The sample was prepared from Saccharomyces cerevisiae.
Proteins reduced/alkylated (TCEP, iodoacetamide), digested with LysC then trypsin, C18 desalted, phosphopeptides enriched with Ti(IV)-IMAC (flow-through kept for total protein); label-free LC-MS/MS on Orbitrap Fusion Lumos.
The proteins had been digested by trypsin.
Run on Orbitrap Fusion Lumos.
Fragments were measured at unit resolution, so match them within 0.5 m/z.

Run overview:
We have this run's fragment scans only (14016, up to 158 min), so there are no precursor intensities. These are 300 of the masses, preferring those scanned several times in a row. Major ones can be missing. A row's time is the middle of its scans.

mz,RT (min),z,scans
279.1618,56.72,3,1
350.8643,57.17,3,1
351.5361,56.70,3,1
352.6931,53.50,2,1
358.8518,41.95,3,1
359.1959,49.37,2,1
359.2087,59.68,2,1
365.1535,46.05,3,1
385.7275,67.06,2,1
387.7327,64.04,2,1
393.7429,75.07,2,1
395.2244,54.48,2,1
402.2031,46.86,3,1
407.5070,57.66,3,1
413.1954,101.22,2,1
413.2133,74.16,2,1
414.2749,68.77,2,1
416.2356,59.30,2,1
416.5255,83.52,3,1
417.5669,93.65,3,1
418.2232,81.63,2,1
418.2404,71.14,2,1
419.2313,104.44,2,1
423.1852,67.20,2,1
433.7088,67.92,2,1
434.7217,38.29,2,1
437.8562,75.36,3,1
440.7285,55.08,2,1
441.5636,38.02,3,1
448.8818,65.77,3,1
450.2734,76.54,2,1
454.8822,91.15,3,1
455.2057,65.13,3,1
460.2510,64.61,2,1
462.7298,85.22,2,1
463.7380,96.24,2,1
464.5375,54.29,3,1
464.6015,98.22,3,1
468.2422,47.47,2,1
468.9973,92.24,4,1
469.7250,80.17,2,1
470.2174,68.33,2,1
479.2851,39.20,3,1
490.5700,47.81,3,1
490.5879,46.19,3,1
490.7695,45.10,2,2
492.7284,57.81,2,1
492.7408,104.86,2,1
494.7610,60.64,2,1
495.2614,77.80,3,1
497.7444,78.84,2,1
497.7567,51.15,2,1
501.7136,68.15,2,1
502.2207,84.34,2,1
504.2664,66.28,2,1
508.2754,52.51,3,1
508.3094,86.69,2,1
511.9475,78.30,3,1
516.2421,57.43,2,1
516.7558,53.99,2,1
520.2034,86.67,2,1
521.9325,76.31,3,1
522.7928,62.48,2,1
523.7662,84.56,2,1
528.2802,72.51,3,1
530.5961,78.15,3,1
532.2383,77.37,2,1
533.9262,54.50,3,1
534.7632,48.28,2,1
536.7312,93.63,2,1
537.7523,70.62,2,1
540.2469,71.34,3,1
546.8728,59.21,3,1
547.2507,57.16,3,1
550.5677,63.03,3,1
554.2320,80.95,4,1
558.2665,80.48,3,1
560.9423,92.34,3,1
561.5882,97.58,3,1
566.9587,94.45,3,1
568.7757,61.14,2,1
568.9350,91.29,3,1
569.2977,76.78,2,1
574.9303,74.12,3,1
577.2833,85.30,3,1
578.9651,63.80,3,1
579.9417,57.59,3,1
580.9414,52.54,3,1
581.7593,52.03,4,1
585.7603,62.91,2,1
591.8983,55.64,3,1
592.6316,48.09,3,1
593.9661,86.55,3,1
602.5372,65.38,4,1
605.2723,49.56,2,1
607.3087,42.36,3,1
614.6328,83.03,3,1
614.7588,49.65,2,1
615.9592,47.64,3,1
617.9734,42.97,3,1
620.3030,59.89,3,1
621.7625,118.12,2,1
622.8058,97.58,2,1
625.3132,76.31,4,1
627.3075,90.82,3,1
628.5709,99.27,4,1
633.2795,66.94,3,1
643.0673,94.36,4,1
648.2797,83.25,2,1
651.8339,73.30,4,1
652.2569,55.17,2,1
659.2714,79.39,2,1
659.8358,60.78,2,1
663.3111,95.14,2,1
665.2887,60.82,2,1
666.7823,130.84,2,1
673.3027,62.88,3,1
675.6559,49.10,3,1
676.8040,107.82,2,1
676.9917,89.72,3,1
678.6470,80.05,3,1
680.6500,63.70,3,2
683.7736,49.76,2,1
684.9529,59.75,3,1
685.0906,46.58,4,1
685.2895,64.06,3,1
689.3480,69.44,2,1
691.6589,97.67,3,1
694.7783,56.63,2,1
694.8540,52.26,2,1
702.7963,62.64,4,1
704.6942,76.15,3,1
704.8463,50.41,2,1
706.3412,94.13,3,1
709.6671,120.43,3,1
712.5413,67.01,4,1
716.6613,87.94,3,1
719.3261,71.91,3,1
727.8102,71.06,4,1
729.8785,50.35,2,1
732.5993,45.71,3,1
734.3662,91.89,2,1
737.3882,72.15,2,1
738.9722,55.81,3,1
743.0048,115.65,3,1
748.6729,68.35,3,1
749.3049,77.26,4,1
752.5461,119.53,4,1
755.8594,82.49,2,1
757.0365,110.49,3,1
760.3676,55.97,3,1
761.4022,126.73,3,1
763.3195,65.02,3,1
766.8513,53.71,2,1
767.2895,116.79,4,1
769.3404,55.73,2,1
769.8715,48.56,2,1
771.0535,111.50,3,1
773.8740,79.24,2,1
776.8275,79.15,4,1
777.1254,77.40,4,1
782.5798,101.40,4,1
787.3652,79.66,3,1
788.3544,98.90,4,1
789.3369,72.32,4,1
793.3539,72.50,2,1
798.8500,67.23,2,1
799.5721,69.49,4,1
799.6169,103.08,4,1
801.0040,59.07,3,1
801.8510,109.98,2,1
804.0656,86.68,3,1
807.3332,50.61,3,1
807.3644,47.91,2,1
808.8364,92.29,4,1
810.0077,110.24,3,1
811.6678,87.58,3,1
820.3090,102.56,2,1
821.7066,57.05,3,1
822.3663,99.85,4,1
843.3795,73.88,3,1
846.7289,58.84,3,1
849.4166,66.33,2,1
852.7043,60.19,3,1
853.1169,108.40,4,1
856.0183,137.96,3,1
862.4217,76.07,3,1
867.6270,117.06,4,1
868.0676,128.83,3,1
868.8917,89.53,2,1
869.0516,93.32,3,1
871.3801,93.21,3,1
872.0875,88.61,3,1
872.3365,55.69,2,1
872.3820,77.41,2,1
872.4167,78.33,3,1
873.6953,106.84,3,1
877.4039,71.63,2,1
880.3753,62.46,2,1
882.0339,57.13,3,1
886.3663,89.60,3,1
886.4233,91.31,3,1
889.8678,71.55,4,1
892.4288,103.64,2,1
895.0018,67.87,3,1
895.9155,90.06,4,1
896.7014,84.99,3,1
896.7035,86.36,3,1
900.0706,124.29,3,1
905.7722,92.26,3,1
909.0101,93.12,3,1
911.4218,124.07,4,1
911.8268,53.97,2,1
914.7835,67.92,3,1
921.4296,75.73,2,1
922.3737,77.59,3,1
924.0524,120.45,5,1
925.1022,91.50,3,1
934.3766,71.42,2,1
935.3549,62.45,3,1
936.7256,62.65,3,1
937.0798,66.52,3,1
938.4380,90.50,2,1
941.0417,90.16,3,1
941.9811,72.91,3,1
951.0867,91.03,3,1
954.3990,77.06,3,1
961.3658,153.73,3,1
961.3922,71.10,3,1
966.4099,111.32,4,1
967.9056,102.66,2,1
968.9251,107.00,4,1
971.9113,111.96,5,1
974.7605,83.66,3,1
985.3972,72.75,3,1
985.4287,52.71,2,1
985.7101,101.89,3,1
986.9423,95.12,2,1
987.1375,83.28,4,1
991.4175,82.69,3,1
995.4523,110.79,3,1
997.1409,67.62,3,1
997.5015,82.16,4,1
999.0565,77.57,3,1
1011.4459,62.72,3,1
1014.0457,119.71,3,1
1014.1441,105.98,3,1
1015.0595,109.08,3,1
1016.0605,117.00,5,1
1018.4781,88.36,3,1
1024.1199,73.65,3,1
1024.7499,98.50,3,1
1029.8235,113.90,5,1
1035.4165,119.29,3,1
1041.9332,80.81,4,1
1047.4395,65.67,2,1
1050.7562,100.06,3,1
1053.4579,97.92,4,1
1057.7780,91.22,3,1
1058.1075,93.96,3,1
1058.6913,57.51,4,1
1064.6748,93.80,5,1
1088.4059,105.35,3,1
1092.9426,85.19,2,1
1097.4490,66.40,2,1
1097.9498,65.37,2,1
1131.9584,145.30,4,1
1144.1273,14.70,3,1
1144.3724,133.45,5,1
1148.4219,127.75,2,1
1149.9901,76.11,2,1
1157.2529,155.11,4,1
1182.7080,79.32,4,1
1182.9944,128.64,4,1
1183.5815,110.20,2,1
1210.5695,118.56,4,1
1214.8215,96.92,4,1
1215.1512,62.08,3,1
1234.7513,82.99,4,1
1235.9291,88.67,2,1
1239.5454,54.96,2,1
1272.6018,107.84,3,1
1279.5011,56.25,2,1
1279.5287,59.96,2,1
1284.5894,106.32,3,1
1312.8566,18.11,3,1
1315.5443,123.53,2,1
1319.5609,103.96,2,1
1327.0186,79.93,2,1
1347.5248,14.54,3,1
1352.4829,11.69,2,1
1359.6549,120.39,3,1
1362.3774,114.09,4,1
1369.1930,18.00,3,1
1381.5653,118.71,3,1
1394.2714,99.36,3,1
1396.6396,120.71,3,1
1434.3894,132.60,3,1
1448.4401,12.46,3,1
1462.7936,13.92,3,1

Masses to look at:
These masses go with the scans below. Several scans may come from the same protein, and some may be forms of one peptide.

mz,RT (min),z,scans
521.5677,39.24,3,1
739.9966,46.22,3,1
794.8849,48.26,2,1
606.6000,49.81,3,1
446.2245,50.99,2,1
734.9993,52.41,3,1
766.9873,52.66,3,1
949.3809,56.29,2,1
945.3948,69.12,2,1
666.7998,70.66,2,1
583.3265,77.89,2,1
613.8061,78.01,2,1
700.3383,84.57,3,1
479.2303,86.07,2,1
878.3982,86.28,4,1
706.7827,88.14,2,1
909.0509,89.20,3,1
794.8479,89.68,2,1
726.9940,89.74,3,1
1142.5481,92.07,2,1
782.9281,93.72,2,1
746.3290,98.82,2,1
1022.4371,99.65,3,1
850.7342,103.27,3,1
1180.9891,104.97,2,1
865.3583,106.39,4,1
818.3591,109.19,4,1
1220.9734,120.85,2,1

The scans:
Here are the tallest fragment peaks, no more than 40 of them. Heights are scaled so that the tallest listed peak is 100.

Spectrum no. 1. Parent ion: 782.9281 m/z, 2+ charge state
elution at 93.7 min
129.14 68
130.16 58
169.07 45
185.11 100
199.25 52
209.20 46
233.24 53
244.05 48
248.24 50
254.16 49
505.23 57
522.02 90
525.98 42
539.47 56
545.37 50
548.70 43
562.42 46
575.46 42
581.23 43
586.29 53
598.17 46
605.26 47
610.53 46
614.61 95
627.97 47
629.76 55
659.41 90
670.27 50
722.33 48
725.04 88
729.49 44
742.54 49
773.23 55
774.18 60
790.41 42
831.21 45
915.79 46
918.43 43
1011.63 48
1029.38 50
Annotation:
| m/z | ion |
|---|---|
| 659.41 | y6 |
| 129.14 | y1-H2O |
| 774.18 | precursor-H2O++ |
| 539.47 | b5 |
| 248.24 | y2 |
| 209.20 | b2-NH3 |
| 562.42 | y5 |
| 610.53 | b12-H3PO4++ |
Interpretation: KPVLTS(ph)SLPNLSTK 45%; KPVLTSS(ph)LPNLSTK 35%; KPVLT(ph)SSLPNLSTK 5%

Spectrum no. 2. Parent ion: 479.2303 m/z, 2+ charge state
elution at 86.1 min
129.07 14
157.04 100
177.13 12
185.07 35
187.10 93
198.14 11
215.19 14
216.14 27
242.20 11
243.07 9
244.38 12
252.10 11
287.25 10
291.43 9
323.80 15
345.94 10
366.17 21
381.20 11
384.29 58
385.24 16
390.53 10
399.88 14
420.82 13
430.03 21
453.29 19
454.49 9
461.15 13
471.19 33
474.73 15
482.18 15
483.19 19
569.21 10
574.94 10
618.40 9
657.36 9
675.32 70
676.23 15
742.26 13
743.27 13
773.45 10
Annotation:
| m/z | ion |
|---|---|
| 157.04 | a2 |
| 675.32 | y7-H3PO4 |
| 384.29 | y4-H3PO4 |
| 185.07 | b2 |
| 471.19 | y5-H3PO4 |
| 216.14 | y2-H3PO4 |
| 482.18 | y4 |
| 676.23 | y7-H3PO4 13C |
| 129.07 | y1-H2O |
| 242.20 | b3 |
| 569.21 | y5 |
| 773.45 | y7 |
| 287.25 | y3-H3PO4 |
| 618.40 | y6-H3PO4 |
Interpretation: ALGFSPAS(ph)K 95%

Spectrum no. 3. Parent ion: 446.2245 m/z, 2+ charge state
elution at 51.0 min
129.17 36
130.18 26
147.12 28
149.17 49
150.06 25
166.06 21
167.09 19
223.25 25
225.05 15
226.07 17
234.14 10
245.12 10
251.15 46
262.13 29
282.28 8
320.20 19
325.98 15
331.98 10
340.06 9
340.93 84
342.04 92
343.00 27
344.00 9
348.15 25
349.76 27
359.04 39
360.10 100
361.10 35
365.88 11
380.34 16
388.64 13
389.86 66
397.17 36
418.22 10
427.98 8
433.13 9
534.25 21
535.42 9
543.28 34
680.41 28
Annotation:
| m/z | ion |
|---|---|
| 340.93 | y6-H3PO4++ |
| 389.86 | y6++ |
| 251.15 | b2 |
| 129.17 | y1-H2O |
| 397.17 | precursor-H3PO4++ |
| 543.28 | y5-H3PO4 |
| 262.13 | y2 |
| 147.12 | y1 |
| 680.41 | y6-H3PO4 |
| 223.25 | a2 |
| 320.20 | b3-H3PO4 |
| 245.12 | y2-NH3 |
| 418.22 | b3 |
| 433.13 | b4-H3PO4 |
Interpretation: IHS(ph)LVDK 99%

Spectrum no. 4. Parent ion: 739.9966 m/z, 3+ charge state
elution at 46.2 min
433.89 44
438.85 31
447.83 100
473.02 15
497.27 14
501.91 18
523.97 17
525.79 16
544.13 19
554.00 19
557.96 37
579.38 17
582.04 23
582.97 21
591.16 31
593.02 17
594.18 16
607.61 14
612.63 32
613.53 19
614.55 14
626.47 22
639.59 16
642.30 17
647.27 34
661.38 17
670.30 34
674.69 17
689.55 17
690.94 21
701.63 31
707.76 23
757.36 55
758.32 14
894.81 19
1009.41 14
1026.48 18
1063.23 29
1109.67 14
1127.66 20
Annotation:
| m/z | ion |
|---|---|
| 447.83 | b8++ |
| 757.36 | b7 or b15++ |
| 670.30 | b6 or b13++ |
| 591.16 | b11++ |
| 707.76 | precursor-H3PO4+++ |
| 1026.48 | y10-H3PO4 |
| 661.38 | b13-H2O++ |
| 642.30 | b12++ or a6 |
| 497.27 | b9++ |
Interpretation: RSQQGLSHVTSTGSSSS(ph)M(ox)ER 20%; RSQQGLSHVTSTGSSS(ph)SM(ox)ER 20%; RSQQGLSHVTSTGSS(ph)SSM(ox)ER 20%; RSQQGLSHVTSTGS(ph)SSSM(ox)ER 15%

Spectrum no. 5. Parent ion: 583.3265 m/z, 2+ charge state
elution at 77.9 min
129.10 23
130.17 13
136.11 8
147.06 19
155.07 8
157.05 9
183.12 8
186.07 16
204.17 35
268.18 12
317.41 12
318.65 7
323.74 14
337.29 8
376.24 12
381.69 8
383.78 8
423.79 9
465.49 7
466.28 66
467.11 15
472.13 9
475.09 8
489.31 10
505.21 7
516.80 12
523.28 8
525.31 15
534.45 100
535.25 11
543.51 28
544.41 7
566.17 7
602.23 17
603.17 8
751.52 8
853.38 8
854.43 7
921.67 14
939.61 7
Annotation:
| m/z | ion |
|---|---|
| 534.45 | precursor-H3PO4++ |
| 466.28 | b4-H3PO4 |
| 204.17 | y2 |
| 129.10 | a1 or y1-H2O |
| 147.06 | y1 |
| 602.23 | y6 |
| 186.07 | y2-H2O |
| 467.11 | b4-H3PO4 13C |
| 921.67 | b9-H3PO4 |
| 317.41 | y3 |
| 376.24 | b7-H3PO4++ |
| 603.17 | y6 13C |
| 381.69 | b6++ |
| 751.52 | b7-H3PO4 |
Interpretation: RILT(ph)PTSLGK 98%

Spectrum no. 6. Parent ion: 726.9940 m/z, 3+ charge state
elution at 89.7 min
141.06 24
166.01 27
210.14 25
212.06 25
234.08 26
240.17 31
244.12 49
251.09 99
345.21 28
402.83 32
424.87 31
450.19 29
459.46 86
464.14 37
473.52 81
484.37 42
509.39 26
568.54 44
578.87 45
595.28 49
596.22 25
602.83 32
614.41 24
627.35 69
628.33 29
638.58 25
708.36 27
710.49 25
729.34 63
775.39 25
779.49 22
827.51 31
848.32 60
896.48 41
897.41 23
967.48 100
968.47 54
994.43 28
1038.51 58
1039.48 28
Annotation:
| m/z | ion |
|---|---|
| 251.09 | b2 |
| 473.52 | b9-H3PO4++ or b8++ |
| 627.35 | y5 |
| 595.28 | b5 |
| 568.54 | y10++ or y11-H3PO4++ |
| 484.37 | y9-H3PO4++ |
| 896.48 | y8-H3PO4 |
| 464.14 | y4 |
| 827.51 | y7 |
| 424.87 | b8-H3PO4++ |
| 628.33 | y5 13C |
| 345.21 | y3-H2O |
| 994.43 | y8 |
| 708.36 | b6 |
| 234.08 | b4++ or b2-NH3 |
| 596.22 | b5 13C |
| 710.49 | y6-H2O |
| 897.41 | y8-H3PO4 13C |
| 779.49 | b7 |
Interpretation: IHSEQLAS(ph)PAAS(ph)VTYTTSR 60%; IHSEQLAS(ph)PAASVT(ph)YTTSR 35%

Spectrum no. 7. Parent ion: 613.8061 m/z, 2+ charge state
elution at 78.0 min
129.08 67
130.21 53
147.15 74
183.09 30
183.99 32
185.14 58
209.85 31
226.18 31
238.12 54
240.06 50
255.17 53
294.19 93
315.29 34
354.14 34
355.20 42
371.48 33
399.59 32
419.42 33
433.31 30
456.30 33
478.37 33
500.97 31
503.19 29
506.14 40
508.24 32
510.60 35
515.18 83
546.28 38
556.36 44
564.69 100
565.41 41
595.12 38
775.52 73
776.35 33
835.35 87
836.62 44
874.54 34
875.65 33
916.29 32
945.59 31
Annotation:
| m/z | ion |
|---|---|
| 564.69 | precursor-H3PO4++ |
| 294.19 | y2 |
| 147.15 | y1 |
| 775.52 | y6 |
| 255.17 | b3-H3PO4 |
| 506.14 | y4 |
| 354.14 | b4-H3PO4 |
| 874.54 | y7 |
| 776.35 | y6 13C |
| 945.59 | y8 |
Interpretation: S(ph)NAVIRPDFK 99%

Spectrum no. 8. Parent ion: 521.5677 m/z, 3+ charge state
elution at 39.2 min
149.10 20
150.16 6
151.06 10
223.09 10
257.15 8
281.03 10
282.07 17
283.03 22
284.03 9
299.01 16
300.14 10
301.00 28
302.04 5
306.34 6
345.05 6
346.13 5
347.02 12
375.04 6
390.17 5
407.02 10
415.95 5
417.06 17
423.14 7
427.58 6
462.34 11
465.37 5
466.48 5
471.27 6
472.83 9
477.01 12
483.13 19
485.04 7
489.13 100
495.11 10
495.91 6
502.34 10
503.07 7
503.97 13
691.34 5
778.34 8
Annotation:
| m/z | ion |
|---|---|
| 489.13 | precursor-H3PO4+++ |
| 301.00 | b5-H3PO4++ |
| 477.01 | y10++ |
| 462.34 | y4 |
| 502.34 | b10-H3PO4++ |
| 257.15 | b4-H3PO4++ |
| 778.34 | y8 |
| 306.34 | b4++ |
| 375.04 | y3 |
| 691.34 | y7 |
| 465.37 | b8++ |
Interpretation: RRMS(ph)SSSGGDSISR 75%; RRMSS(ph)SSGGDSISR 10%; RRMSSS(ph)SGGDSISR 10%

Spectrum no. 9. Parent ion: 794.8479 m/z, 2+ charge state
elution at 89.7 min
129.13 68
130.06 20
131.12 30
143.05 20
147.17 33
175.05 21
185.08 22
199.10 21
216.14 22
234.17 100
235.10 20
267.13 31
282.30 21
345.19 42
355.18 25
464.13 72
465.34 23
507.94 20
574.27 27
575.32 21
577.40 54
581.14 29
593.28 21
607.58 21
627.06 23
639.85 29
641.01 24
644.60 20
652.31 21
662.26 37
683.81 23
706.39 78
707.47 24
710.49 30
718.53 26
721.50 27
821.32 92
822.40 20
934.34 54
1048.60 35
Annotation:
| m/z | ion |
|---|---|
| 234.17 | y2 |
| 821.32 | y7 |
| 706.39 | y6 |
| 464.13 | y4 |
| 129.13 | y1-H2O |
| 577.40 | y5 |
| 934.34 | y8 |
| 1048.60 | y9 |
| 147.17 | y1 |
| 710.49 | y13-H3PO4++ |
| 707.47 | y6 13C |
| 216.14 | y2-H2O |
| 822.40 | y7 13C |
Interpretation: AS(ph)TSNNLDELTESK 35%; ASTS(ph)NNLDELTESK 35%; AST(ph)SNNLDELTESK 30%

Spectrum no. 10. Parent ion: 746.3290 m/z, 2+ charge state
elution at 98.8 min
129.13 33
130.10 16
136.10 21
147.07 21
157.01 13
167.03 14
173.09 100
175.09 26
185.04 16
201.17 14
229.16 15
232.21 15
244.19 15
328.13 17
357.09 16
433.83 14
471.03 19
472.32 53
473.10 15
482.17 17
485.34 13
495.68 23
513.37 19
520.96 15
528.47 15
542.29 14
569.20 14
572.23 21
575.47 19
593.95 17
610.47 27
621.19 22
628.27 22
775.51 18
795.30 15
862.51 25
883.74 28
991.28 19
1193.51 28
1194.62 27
Annotation:
| m/z | ion |
|---|---|
| 173.09 | a2 |
| 1193.51 | y10-H3PO4 |
| 1194.62 | y10-H3PO4 13C |
| 175.09 | y1 |
| 136.10 | imm Y |
| 482.17 | y7++ |
| 201.17 | b2 |
| 157.01 | y1-H2O |
| 485.34 | y3 |
Interpretation: EATNLYTVDT(ph)ER 35%; EAT(ph)NLYTVDTER 35%; EATNLYT(ph)VDTER 20%

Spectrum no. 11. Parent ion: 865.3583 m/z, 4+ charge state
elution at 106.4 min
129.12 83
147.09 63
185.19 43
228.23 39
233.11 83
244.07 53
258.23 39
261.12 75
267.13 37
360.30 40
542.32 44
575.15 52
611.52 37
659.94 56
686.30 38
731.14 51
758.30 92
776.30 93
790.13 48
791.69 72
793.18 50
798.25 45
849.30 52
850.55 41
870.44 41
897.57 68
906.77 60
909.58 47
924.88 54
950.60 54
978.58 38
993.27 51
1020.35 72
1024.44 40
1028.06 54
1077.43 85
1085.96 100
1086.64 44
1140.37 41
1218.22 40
Annotation:
| m/z | ion |
|---|---|
| 776.30 | y6 |
| 1077.43 | b9 |
| 233.11 | a2 |
| 129.12 | y1-H2O |
| 261.12 | b2 |
| 147.09 | y1 |
| 906.77 | y15++ |
| 849.30 | y14++ |
| 993.27 | y17++ |
| 542.32 | y4 |
| 360.30 | b3 |
Interpretation: LFVQDDDDELDS(ph)SSDDFQDAKDTSFEHEK with an M+1 precursor 50%; LFVQDDDDELDSS(ph)SDDFQDAKDTSFEHEK with an M+1 precursor 20%; LFVQDDDDELDSSS(ph)DDFQDAKDTSFEHEK with an M+1 precursor 15%

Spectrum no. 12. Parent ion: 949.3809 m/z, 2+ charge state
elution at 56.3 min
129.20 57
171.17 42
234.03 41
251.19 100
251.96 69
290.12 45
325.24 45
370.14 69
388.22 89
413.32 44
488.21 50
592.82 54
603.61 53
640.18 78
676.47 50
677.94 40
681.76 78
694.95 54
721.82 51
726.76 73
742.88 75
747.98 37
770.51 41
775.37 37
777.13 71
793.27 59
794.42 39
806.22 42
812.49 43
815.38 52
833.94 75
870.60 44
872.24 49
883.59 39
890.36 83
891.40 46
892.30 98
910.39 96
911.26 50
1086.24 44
Annotation:
| m/z | ion |
|---|---|
| 251.19 | b2 |
| 910.39 | y8-H3PO4 |
| 388.22 | b3 |
| 890.36 | b8 |
| 891.40 | b8 13C |
| 290.12 | y3-H3PO4 |
| 775.37 | b7 |
Interpretation: LHHNSVSDPVKS(ph)EDS(ph)S 60%; LHHNSVSDPVKSEDS(ph)S(ph) 15%

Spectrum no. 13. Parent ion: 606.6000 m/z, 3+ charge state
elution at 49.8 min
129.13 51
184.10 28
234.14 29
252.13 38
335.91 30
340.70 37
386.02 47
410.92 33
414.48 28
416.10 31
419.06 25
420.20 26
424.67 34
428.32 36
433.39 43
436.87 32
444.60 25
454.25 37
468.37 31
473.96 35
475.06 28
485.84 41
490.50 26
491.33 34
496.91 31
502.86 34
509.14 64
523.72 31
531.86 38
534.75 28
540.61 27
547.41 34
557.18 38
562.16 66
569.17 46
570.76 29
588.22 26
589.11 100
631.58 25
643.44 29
Annotation:
| m/z | ion |
|---|---|
| 589.11 | b5 |
| 485.84 | b8++ |
| 424.67 | y8++ |
| 436.87 | y4 |
| 534.75 | b10-H3PO4++ |
| 419.06 | y4-H2O or b7-H2O++ |
Interpretation: LHHNSVS(ph)DPVKSEDSS 45%; LHHNS(ph)VSDPVKSEDSS 45%

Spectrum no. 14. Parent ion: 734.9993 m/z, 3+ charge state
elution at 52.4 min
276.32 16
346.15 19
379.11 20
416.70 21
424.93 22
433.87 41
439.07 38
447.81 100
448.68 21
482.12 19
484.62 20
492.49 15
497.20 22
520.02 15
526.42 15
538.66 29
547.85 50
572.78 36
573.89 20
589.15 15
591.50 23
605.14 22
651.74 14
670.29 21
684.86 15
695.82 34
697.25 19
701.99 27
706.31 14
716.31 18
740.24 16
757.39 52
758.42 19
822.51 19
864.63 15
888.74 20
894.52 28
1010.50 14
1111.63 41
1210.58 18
Annotation:
| m/z | ion |
|---|---|
| 447.81 | b8++ |
| 757.39 | b7 |
| 547.85 | b10++ |
| 894.52 | b8 |
| 701.99 | precursor-H3PO4+++ |
| 591.50 | b11++ |
| 497.20 | b9++ or b14-H2O+++ |
| 605.14 | y11++ or y17-H2O+++ |
| 670.29 | b6 or b13++ |
| 379.11 | b7++ |
| 482.12 | b4-H2O |
| 758.42 | b7 13C |
| 1210.58 | y12-H3PO4 |
| 740.24 | b7-NH3 |
Interpretation: RSQQGLSHVTSTGS(ph)SSSMER with an M+1 precursor 25%; RSQQGLSHVTSTGSSSS(ph)MER with an M+1 precursor 20%; RSQQGLSHVTSTGSSS(ph)SMER with an M+1 precursor 20%; RSQQGLSHVTSTGSS(ph)SSMER with an M+1 precursor 20%

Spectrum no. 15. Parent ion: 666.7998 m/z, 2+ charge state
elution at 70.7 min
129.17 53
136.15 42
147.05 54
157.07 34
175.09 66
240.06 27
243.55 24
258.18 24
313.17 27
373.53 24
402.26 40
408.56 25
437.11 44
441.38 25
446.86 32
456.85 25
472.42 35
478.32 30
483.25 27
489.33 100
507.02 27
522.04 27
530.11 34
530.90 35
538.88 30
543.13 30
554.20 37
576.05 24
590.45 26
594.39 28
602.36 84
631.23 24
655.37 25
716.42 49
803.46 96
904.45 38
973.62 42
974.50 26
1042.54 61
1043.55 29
Annotation:
| m/z | ion |
|---|---|
| 489.33 | y4 |
| 803.46 | y7 |
| 602.36 | y5 |
| 175.09 | y1 |
| 716.42 | y6 |
| 402.26 | y3 |
| 904.45 | y8 |
| 157.07 | b2-H3PO4 or y1-H2O |
| 530.11 | b5 |
Interpretation: SS(ph)SSTSNLSLNR 40%; S(ph)SSSTSNLSLNR 30%; SSSS(ph)TSNLSLNR 15%; SSS(ph)STSNLSLNR 10%

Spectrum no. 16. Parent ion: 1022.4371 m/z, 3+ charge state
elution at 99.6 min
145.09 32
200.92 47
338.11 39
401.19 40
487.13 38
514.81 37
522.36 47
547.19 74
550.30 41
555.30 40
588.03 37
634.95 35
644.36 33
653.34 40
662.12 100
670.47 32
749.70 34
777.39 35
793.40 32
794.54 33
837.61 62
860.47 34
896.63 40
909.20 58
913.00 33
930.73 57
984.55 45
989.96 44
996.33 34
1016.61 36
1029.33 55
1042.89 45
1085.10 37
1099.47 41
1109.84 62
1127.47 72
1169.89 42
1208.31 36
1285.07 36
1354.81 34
Annotation: no assignments
Interpretation: no reliable match

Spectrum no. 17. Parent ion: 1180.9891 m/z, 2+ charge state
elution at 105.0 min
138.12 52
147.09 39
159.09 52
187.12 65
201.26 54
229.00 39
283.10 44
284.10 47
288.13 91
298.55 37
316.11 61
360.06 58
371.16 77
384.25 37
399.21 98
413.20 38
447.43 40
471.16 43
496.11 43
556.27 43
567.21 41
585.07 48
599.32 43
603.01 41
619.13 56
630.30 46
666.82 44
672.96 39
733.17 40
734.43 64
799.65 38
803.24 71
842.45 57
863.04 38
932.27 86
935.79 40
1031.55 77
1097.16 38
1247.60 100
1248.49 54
Annotation:
| m/z | ion |
|---|---|
| 1247.60 | y11-H3PO4 |
| 399.21 | b4-H2O |
| 288.13 | a3 |
| 1031.55 | y9-H3PO4 |
| 187.12 | b2 |
| 734.43 | y6 |
| 316.11 | b3 |
| 619.13 | y5 |
| 1248.49 | y11-H3PO4 13C |
| 159.09 | a2 |
| 603.01 | b6 |
| 147.09 | y1 |
Interpretation: DAETADIGDQSEVES(ph)DTEELK 85%; DAETADIGDQSEVESDT(ph)EELK 10%

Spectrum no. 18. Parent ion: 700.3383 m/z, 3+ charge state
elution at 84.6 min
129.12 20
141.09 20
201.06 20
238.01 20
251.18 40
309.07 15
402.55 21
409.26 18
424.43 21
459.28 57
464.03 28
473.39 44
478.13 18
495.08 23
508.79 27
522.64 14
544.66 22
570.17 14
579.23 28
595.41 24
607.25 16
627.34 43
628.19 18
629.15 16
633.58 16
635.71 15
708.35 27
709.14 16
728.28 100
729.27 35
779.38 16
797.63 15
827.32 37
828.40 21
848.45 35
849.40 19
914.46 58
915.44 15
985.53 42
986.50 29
Annotation:
| m/z | ion |
|---|---|
| 728.28 | y6 |
| 914.46 | y8 |
| 473.39 | b9-H3PO4++ |
| 627.34 | y5 |
| 985.53 | y9 |
| 251.18 | b2 |
| 827.32 | y7 |
| 729.27 | y6 13C |
| 848.45 | b8-H3PO4 |
| 986.50 | y9 13C |
| 708.35 | b6 |
| 508.79 | b10-H3PO4++ |
| 595.41 | b5 |
| 828.40 | y7 13C |
| 849.40 | b8-H3PO4 13C |
| 628.19 | y5 13C |
| 779.38 | b7 |
| 915.44 | y8 13C |
| 522.64 | b9++ |
Interpretation: IHSEQLAS(ph)PAASVTYTTSR 99%

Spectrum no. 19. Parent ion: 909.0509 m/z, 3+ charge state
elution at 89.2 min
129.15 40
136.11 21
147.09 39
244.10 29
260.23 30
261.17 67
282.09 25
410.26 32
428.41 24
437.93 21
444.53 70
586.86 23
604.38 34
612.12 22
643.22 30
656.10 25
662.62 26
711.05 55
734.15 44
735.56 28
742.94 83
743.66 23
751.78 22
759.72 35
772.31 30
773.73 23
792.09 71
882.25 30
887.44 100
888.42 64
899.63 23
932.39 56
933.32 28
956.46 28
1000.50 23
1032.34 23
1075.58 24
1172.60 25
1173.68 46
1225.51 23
Annotation:
| m/z | ion |
|---|---|
| 887.44 | b8 |
| 444.53 | b8++ |
| 888.42 | b8 13C |
| 932.39 | y8-H3PO4 |
| 734.15 | y6 or b13++ |
| 129.15 | y1-H2O |
| 147.09 | y1 |
| 772.31 | b7 |
| 260.23 | y2 |
| 933.32 | y8-H3PO4 13C |
| 1172.60 | b11 |
| 586.86 | b11++ |
| 1000.50 | b9 |
Interpretation: KRDAETADIGDQS(ph)EVES(ph)DTEELK 40%; KRDAETADIGDQS(ph)EVESDT(ph)EELK 35%; KRDAETADIGDQSEVES(ph)DT(ph)EELK 10%

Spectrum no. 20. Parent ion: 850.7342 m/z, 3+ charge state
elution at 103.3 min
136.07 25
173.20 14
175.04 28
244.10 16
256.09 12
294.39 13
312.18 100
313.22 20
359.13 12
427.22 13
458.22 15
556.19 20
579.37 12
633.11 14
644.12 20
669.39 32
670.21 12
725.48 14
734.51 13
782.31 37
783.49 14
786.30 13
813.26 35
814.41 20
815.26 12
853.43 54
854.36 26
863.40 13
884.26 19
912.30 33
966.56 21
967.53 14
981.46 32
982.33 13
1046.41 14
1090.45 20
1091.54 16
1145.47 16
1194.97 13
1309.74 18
Annotation:
| m/z | ion |
|---|---|
| 312.18 | y2 |
| 853.43 | y7 |
| 782.31 | y6 |
| 813.26 | b7 |
| 912.30 | b8 |
| 669.39 | y5 |
| 175.04 | y1 |
| 854.36 | y7 13C |
| 966.56 | y8 |
| 556.19 | y4 |
| 814.41 | b7 13C |
| 884.26 | b16++ or a8 |
| 1309.74 | y11 |
| 244.10 | b2 |
| 783.49 | y6 13C |
| 967.53 | y8 13C |
| 427.22 | y3 |
| 670.21 | y5 13C |
Interpretation: SRS(ph)TDDAVSLQDNNLALLEDHR with an M+1 precursor 70%; SRST(ph)DDAVSLQDNNLALLEDHR with an M+1 precursor 20%

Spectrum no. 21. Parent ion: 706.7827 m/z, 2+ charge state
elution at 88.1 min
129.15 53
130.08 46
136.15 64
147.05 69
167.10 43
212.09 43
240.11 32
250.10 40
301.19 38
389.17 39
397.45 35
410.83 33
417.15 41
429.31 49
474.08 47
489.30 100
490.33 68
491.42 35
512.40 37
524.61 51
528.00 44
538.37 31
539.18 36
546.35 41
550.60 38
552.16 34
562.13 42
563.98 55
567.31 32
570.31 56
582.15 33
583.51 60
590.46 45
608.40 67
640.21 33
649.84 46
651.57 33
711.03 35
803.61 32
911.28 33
Annotation:
| m/z | ion |
|---|---|
| 489.30 | y4 |
| 803.61 | y7 |
Interpretation: S(ph)SSS(ph)TSNLSLNR 15%; S(ph)SS(ph)STSNLSLNR 10%; SSS(ph)S(ph)TSNLSLNR 10%; SS(ph)S(ph)STSNLSLNR 10%

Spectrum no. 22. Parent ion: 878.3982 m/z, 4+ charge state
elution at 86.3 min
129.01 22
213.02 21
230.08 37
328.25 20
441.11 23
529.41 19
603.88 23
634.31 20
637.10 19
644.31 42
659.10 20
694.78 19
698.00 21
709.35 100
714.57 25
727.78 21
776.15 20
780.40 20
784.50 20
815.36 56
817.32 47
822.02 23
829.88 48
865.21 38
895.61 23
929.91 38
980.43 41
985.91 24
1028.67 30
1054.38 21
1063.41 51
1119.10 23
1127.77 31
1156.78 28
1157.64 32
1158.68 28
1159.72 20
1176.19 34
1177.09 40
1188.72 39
Annotation:
| m/z | ion |
|---|---|
| 815.36 | y15++ or a8 |
| 817.32 | y22+++ |
| 644.31 | y6 |
| 980.43 | y18++ |
| 929.91 | y17++ |
| 865.21 | y16++ |
| 1176.19 | y22-H3PO4++ or y21++ |
| 1127.77 | y21-H3PO4++ |
| 1028.67 | y19++ |
| 129.01 | y1-H2O |
| 727.78 | b13++ or b14-H3PO4++ |
| 529.41 | y9++ or y5-H2O |
Interpretation: LPNNDSTTSMPES(ph)PTEVAGDDVDREKPPESSK with an M+1 precursor 65%; LPNNDSTTS(ph)MPESPTEVAGDDVDREKPPESSK with an M+1 precursor 5%; LPNNDS(ph)TTSMPESPTEVAGDDVDREKPPESSK with an M+1 precursor 5%

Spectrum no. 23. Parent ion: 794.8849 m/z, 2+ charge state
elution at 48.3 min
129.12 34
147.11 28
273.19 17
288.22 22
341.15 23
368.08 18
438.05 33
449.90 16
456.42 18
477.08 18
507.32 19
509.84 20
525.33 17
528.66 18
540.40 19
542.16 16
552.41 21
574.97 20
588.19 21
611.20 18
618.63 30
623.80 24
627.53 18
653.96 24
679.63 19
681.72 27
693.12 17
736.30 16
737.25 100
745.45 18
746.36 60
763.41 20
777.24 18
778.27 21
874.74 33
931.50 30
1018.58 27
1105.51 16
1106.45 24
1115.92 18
Annotation:
| m/z | ion |
|---|---|
| 746.36 | precursor-H3PO4++ |
| 129.12 | y1-H2O |
| 438.05 | y8-H3PO4++ or y7++ |
| 931.50 | y9-H3PO4 |
| 147.11 | y1 |
| 1018.58 | y10-H3PO4 |
| 341.15 | y3-NH3 |
| 778.27 | y6 |
| 509.84 | y10-H3PO4++ |
| 368.08 | b4-H2O |
| 777.24 | y7-H3PO4 |
| 273.19 | b3 |
| 525.33 | y4 |
| 1105.51 | y11-H3PO4 |
| 542.16 | b6-H2O |
Interpretation: QGSISSGPPPRS(ph)PNK 95%

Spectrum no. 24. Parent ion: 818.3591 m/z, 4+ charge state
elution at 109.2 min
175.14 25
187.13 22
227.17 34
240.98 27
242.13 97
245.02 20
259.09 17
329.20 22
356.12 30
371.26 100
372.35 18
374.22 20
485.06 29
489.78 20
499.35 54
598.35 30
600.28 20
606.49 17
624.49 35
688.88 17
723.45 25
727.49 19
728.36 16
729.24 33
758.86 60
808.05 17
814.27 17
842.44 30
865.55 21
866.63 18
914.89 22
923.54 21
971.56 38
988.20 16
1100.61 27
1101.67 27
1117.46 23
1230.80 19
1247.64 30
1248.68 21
Annotation:
| m/z | ion |
|---|---|
| 371.26 | y3 |
| 242.13 | b3 |
| 758.86 | y13-H3PO4++ |
| 499.35 | y4 |
| 971.56 | y8 |
| 624.49 | y10++ |
| 842.44 | y7 |
| 598.35 | y5 |
| 1247.64 | y10 |
| 1100.61 | y9 |
| 723.45 | y12-H3PO4++ |
| 175.14 | y1 |
| 1117.46 | y19-H3PO4++ |
| 914.89 | y15++ |
| 865.55 | y14++ |
| 1248.68 | y10 13C |
| 600.28 | b7 |
| 1230.80 | y20++ |
| 727.49 | y6 |
| 372.35 | y3 13C |
| 688.88 | y11++ |
| 808.05 | y13++ |
| 988.20 | y17-H3PO4++ |
Interpretation: GAIVSGDNPEEEEDVDAS(ph)EFEEDEVKPVR 99%

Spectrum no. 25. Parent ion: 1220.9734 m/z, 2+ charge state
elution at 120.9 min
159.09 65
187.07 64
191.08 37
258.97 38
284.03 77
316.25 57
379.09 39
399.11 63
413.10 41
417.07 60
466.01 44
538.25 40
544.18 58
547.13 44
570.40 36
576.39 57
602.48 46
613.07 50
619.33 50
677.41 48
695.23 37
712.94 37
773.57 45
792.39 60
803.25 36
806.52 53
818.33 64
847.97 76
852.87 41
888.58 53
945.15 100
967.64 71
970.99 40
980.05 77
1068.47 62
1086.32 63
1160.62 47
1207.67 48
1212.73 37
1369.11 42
Relative to scan 17, this peptide measures about 79.97 Da heavier. Recurring here: scan 17's b2, b3 and y5.
Annotation:
| m/z | ion |
|---|---|
| 159.09 | a2 |
| 187.07 | b2 |
| 399.11 | b4-H2O |
| 417.07 | b4 |
| 316.25 | b3 |
| 888.58 | b9 |
| 619.33 | y5 |
| 1160.62 | y10-H3PO4 |
| 773.57 | b8 |
Interpretation: DAETADIGDQS(ph)EVES(ph)DTEELK 75%; DAETADIGDQS(ph)EVESDT(ph)EELK 5%; DAETADIGDQSEVES(ph)DT(ph)EELK 5%

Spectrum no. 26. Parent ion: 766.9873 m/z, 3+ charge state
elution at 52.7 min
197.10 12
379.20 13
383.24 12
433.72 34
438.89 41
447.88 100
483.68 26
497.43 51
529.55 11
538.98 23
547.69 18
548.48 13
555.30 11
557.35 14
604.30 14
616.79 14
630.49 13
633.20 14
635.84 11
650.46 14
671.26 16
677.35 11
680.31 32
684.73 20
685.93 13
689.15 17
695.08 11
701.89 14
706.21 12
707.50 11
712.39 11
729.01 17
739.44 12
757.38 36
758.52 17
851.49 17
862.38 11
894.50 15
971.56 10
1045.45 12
Annotation: no assignments
Interpretation: no peptide assigned

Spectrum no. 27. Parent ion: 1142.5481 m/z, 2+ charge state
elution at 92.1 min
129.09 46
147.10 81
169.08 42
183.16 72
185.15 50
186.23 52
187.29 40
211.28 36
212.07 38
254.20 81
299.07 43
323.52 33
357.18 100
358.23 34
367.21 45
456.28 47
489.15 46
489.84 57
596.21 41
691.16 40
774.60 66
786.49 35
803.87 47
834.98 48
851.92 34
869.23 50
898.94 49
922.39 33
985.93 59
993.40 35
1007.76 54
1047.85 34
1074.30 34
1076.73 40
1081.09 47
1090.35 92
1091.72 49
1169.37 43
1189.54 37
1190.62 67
Annotation:
| m/z | ion |
|---|---|
| 147.10 | y1 |
| 129.09 | y1-H2O |
Interpretation: WMPMEEVALDEIASFMKEK 25%

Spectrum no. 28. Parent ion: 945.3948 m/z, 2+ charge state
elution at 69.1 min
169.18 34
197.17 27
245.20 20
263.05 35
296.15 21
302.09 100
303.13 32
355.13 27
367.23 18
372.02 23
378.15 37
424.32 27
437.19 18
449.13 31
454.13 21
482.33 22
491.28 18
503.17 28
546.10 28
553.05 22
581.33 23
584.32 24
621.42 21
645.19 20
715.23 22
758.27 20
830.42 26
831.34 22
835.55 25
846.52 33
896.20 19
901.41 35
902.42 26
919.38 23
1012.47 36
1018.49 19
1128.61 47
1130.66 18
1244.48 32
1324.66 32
Annotation:
| m/z | ion |
|---|---|
| 302.09 | b3 |
| 169.18 | b2-H2O |
| 1244.48 | y11 |
| 449.13 | b4 |
| 546.10 | b5 |
| 919.38 | y9-H3PO4 |
| 296.15 | y2-H2O |
| 645.19 | b6 |
| 896.20 | precursor-H3PO4++ |
| 491.28 | y5-H3PO4 |
Interpretation: ADDM(ox)PVVQADNQTSSS(ph)K with an M+1 precursor 50%; ADDM(ox)PVVQADNQTSS(ph)SK with an M+1 precursor 25%; ADDM(ox)PVVQADNQTS(ph)SSK with an M+1 precursor 10%; ADDM(ox)PVVQADNQT(ph)SSSK with an M+1 precursor 5%

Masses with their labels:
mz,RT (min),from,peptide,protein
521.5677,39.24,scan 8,RRMS(ph)SSSGGDSISR (site uncertain),IGO2
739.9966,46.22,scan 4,RSQQGLSHVTSTGSSSS(ph)M(ox)ER (only a guess),"SMI1, if the peptide is right"
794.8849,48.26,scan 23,QGSISSGPPPRS(ph)PNK,IGO2
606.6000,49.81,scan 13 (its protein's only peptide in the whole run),LHHNSVS(ph)DPVKSEDSS (site uncertain),NCB2 (rests on one peptide)
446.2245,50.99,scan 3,IHS(ph)LVDK,NHA1
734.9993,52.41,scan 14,RSQQGLSHVTSTGS(ph)SSSMER with an M+1 precursor (site uncertain),SMI1
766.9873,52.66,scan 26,unknown,-
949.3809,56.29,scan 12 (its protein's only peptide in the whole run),LHHNSVSDPVKS(ph)EDS(ph)S (uncertain),"NCB2, if the peptide is right (rests on one peptide)"
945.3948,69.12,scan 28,ADDM(ox)PVVQADNQTSSS(ph)K with an M+1 precursor (site uncertain),VBA4
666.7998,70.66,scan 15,SS(ph)SSTSNLSLNR (site uncertain),RCN2
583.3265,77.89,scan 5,RILT(ph)PTSLGK,NHA1
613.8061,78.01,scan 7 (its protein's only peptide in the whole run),S(ph)NAVIRPDFK,SEC18 (rests on one peptide)
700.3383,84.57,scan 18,IHSEQLAS(ph)PAASVTYTTSR,BEM3
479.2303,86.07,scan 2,ALGFSPAS(ph)K,BEM3
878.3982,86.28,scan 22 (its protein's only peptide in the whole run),LPNNDSTTSMPES(ph)PTEVAGDDVDREKPPESSK with an M+1 precursor (uncertain),"GCR1, if the peptide is right (rests on one peptide)"
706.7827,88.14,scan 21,S(ph)SSS(ph)TSNLSLNR (only a guess),"RCN2, if the peptide is right"
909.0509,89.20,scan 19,KRDAETADIGDQS(ph)EVES(ph)DTEELK (site uncertain),MAK11
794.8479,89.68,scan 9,AS(ph)TSNNLDELTESK (site uncertain),BEM3
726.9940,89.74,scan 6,IHSEQLAS(ph)PAAS(ph)VTYTTSR (site uncertain),BEM3
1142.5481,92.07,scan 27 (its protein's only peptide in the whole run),WMPMEEVALDEIASFMKEK (only a guess),"TRM3, if the peptide is right (rests on one peptide)"
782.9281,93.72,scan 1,KPVLTS(ph)SLPNLSTK (site uncertain),BEM3
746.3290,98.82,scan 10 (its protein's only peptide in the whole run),EATNLYTVDT(ph)ER (site uncertain),YJL119C (rests on one peptide)
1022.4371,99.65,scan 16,unknown,-
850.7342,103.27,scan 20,SRS(ph)TDDAVSLQDNNLALLEDHR with an M+1 precursor (site uncertain),RCN2
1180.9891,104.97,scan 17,DAETADIGDQSEVES(ph)DTEELK (site uncertain),MAK11
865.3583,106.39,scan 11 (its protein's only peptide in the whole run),LFVQDDDDELDS(ph)SSDDFQDAKDTSFEHEK with an M+1 precursor (site uncertain),VID27 (rests on one peptide)
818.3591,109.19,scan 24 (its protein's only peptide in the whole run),GAIVSGDNPEEEEDVDAS(ph)EFEEDEVKPVR,LEM3 (rests on one peptide)
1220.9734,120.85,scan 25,DAETADIGDQS(ph)EVES(ph)DTEELK (site uncertain),MAK11

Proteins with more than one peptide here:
- Scans 1, 2, 6, 9 and 18: 4 peptides of GTPase-activating protein BEM3 (BEM3, P32873). These scans cover residues 199-217, 258-271, 320-328 and 417-430 of its 1128 residues.
- Scans 3 and 5: 2 peptides of Na(+)/H(+) antiporter (NHA1, Q99271). These scans cover residues 762-778 of its 985 residues.
- Scans 8 and 23: 2 peptides of mRNA stability protein IGO2 (IGO2, Q9P305). These scans cover residues 103-131 of its 131 residues.
- Scans 15 and 20: 2 peptides of Regulator of calcineurin 2 (RCN2, Q12044). These scans cover residues 102-123 and 185-196 of its 265 residues. Scan 21 may belong here too.
- Scans 17, 19 and 25: 2 peptides of Protein MAK11 (MAK11, P20484). These scans cover residues 364-386 of its 414 residues.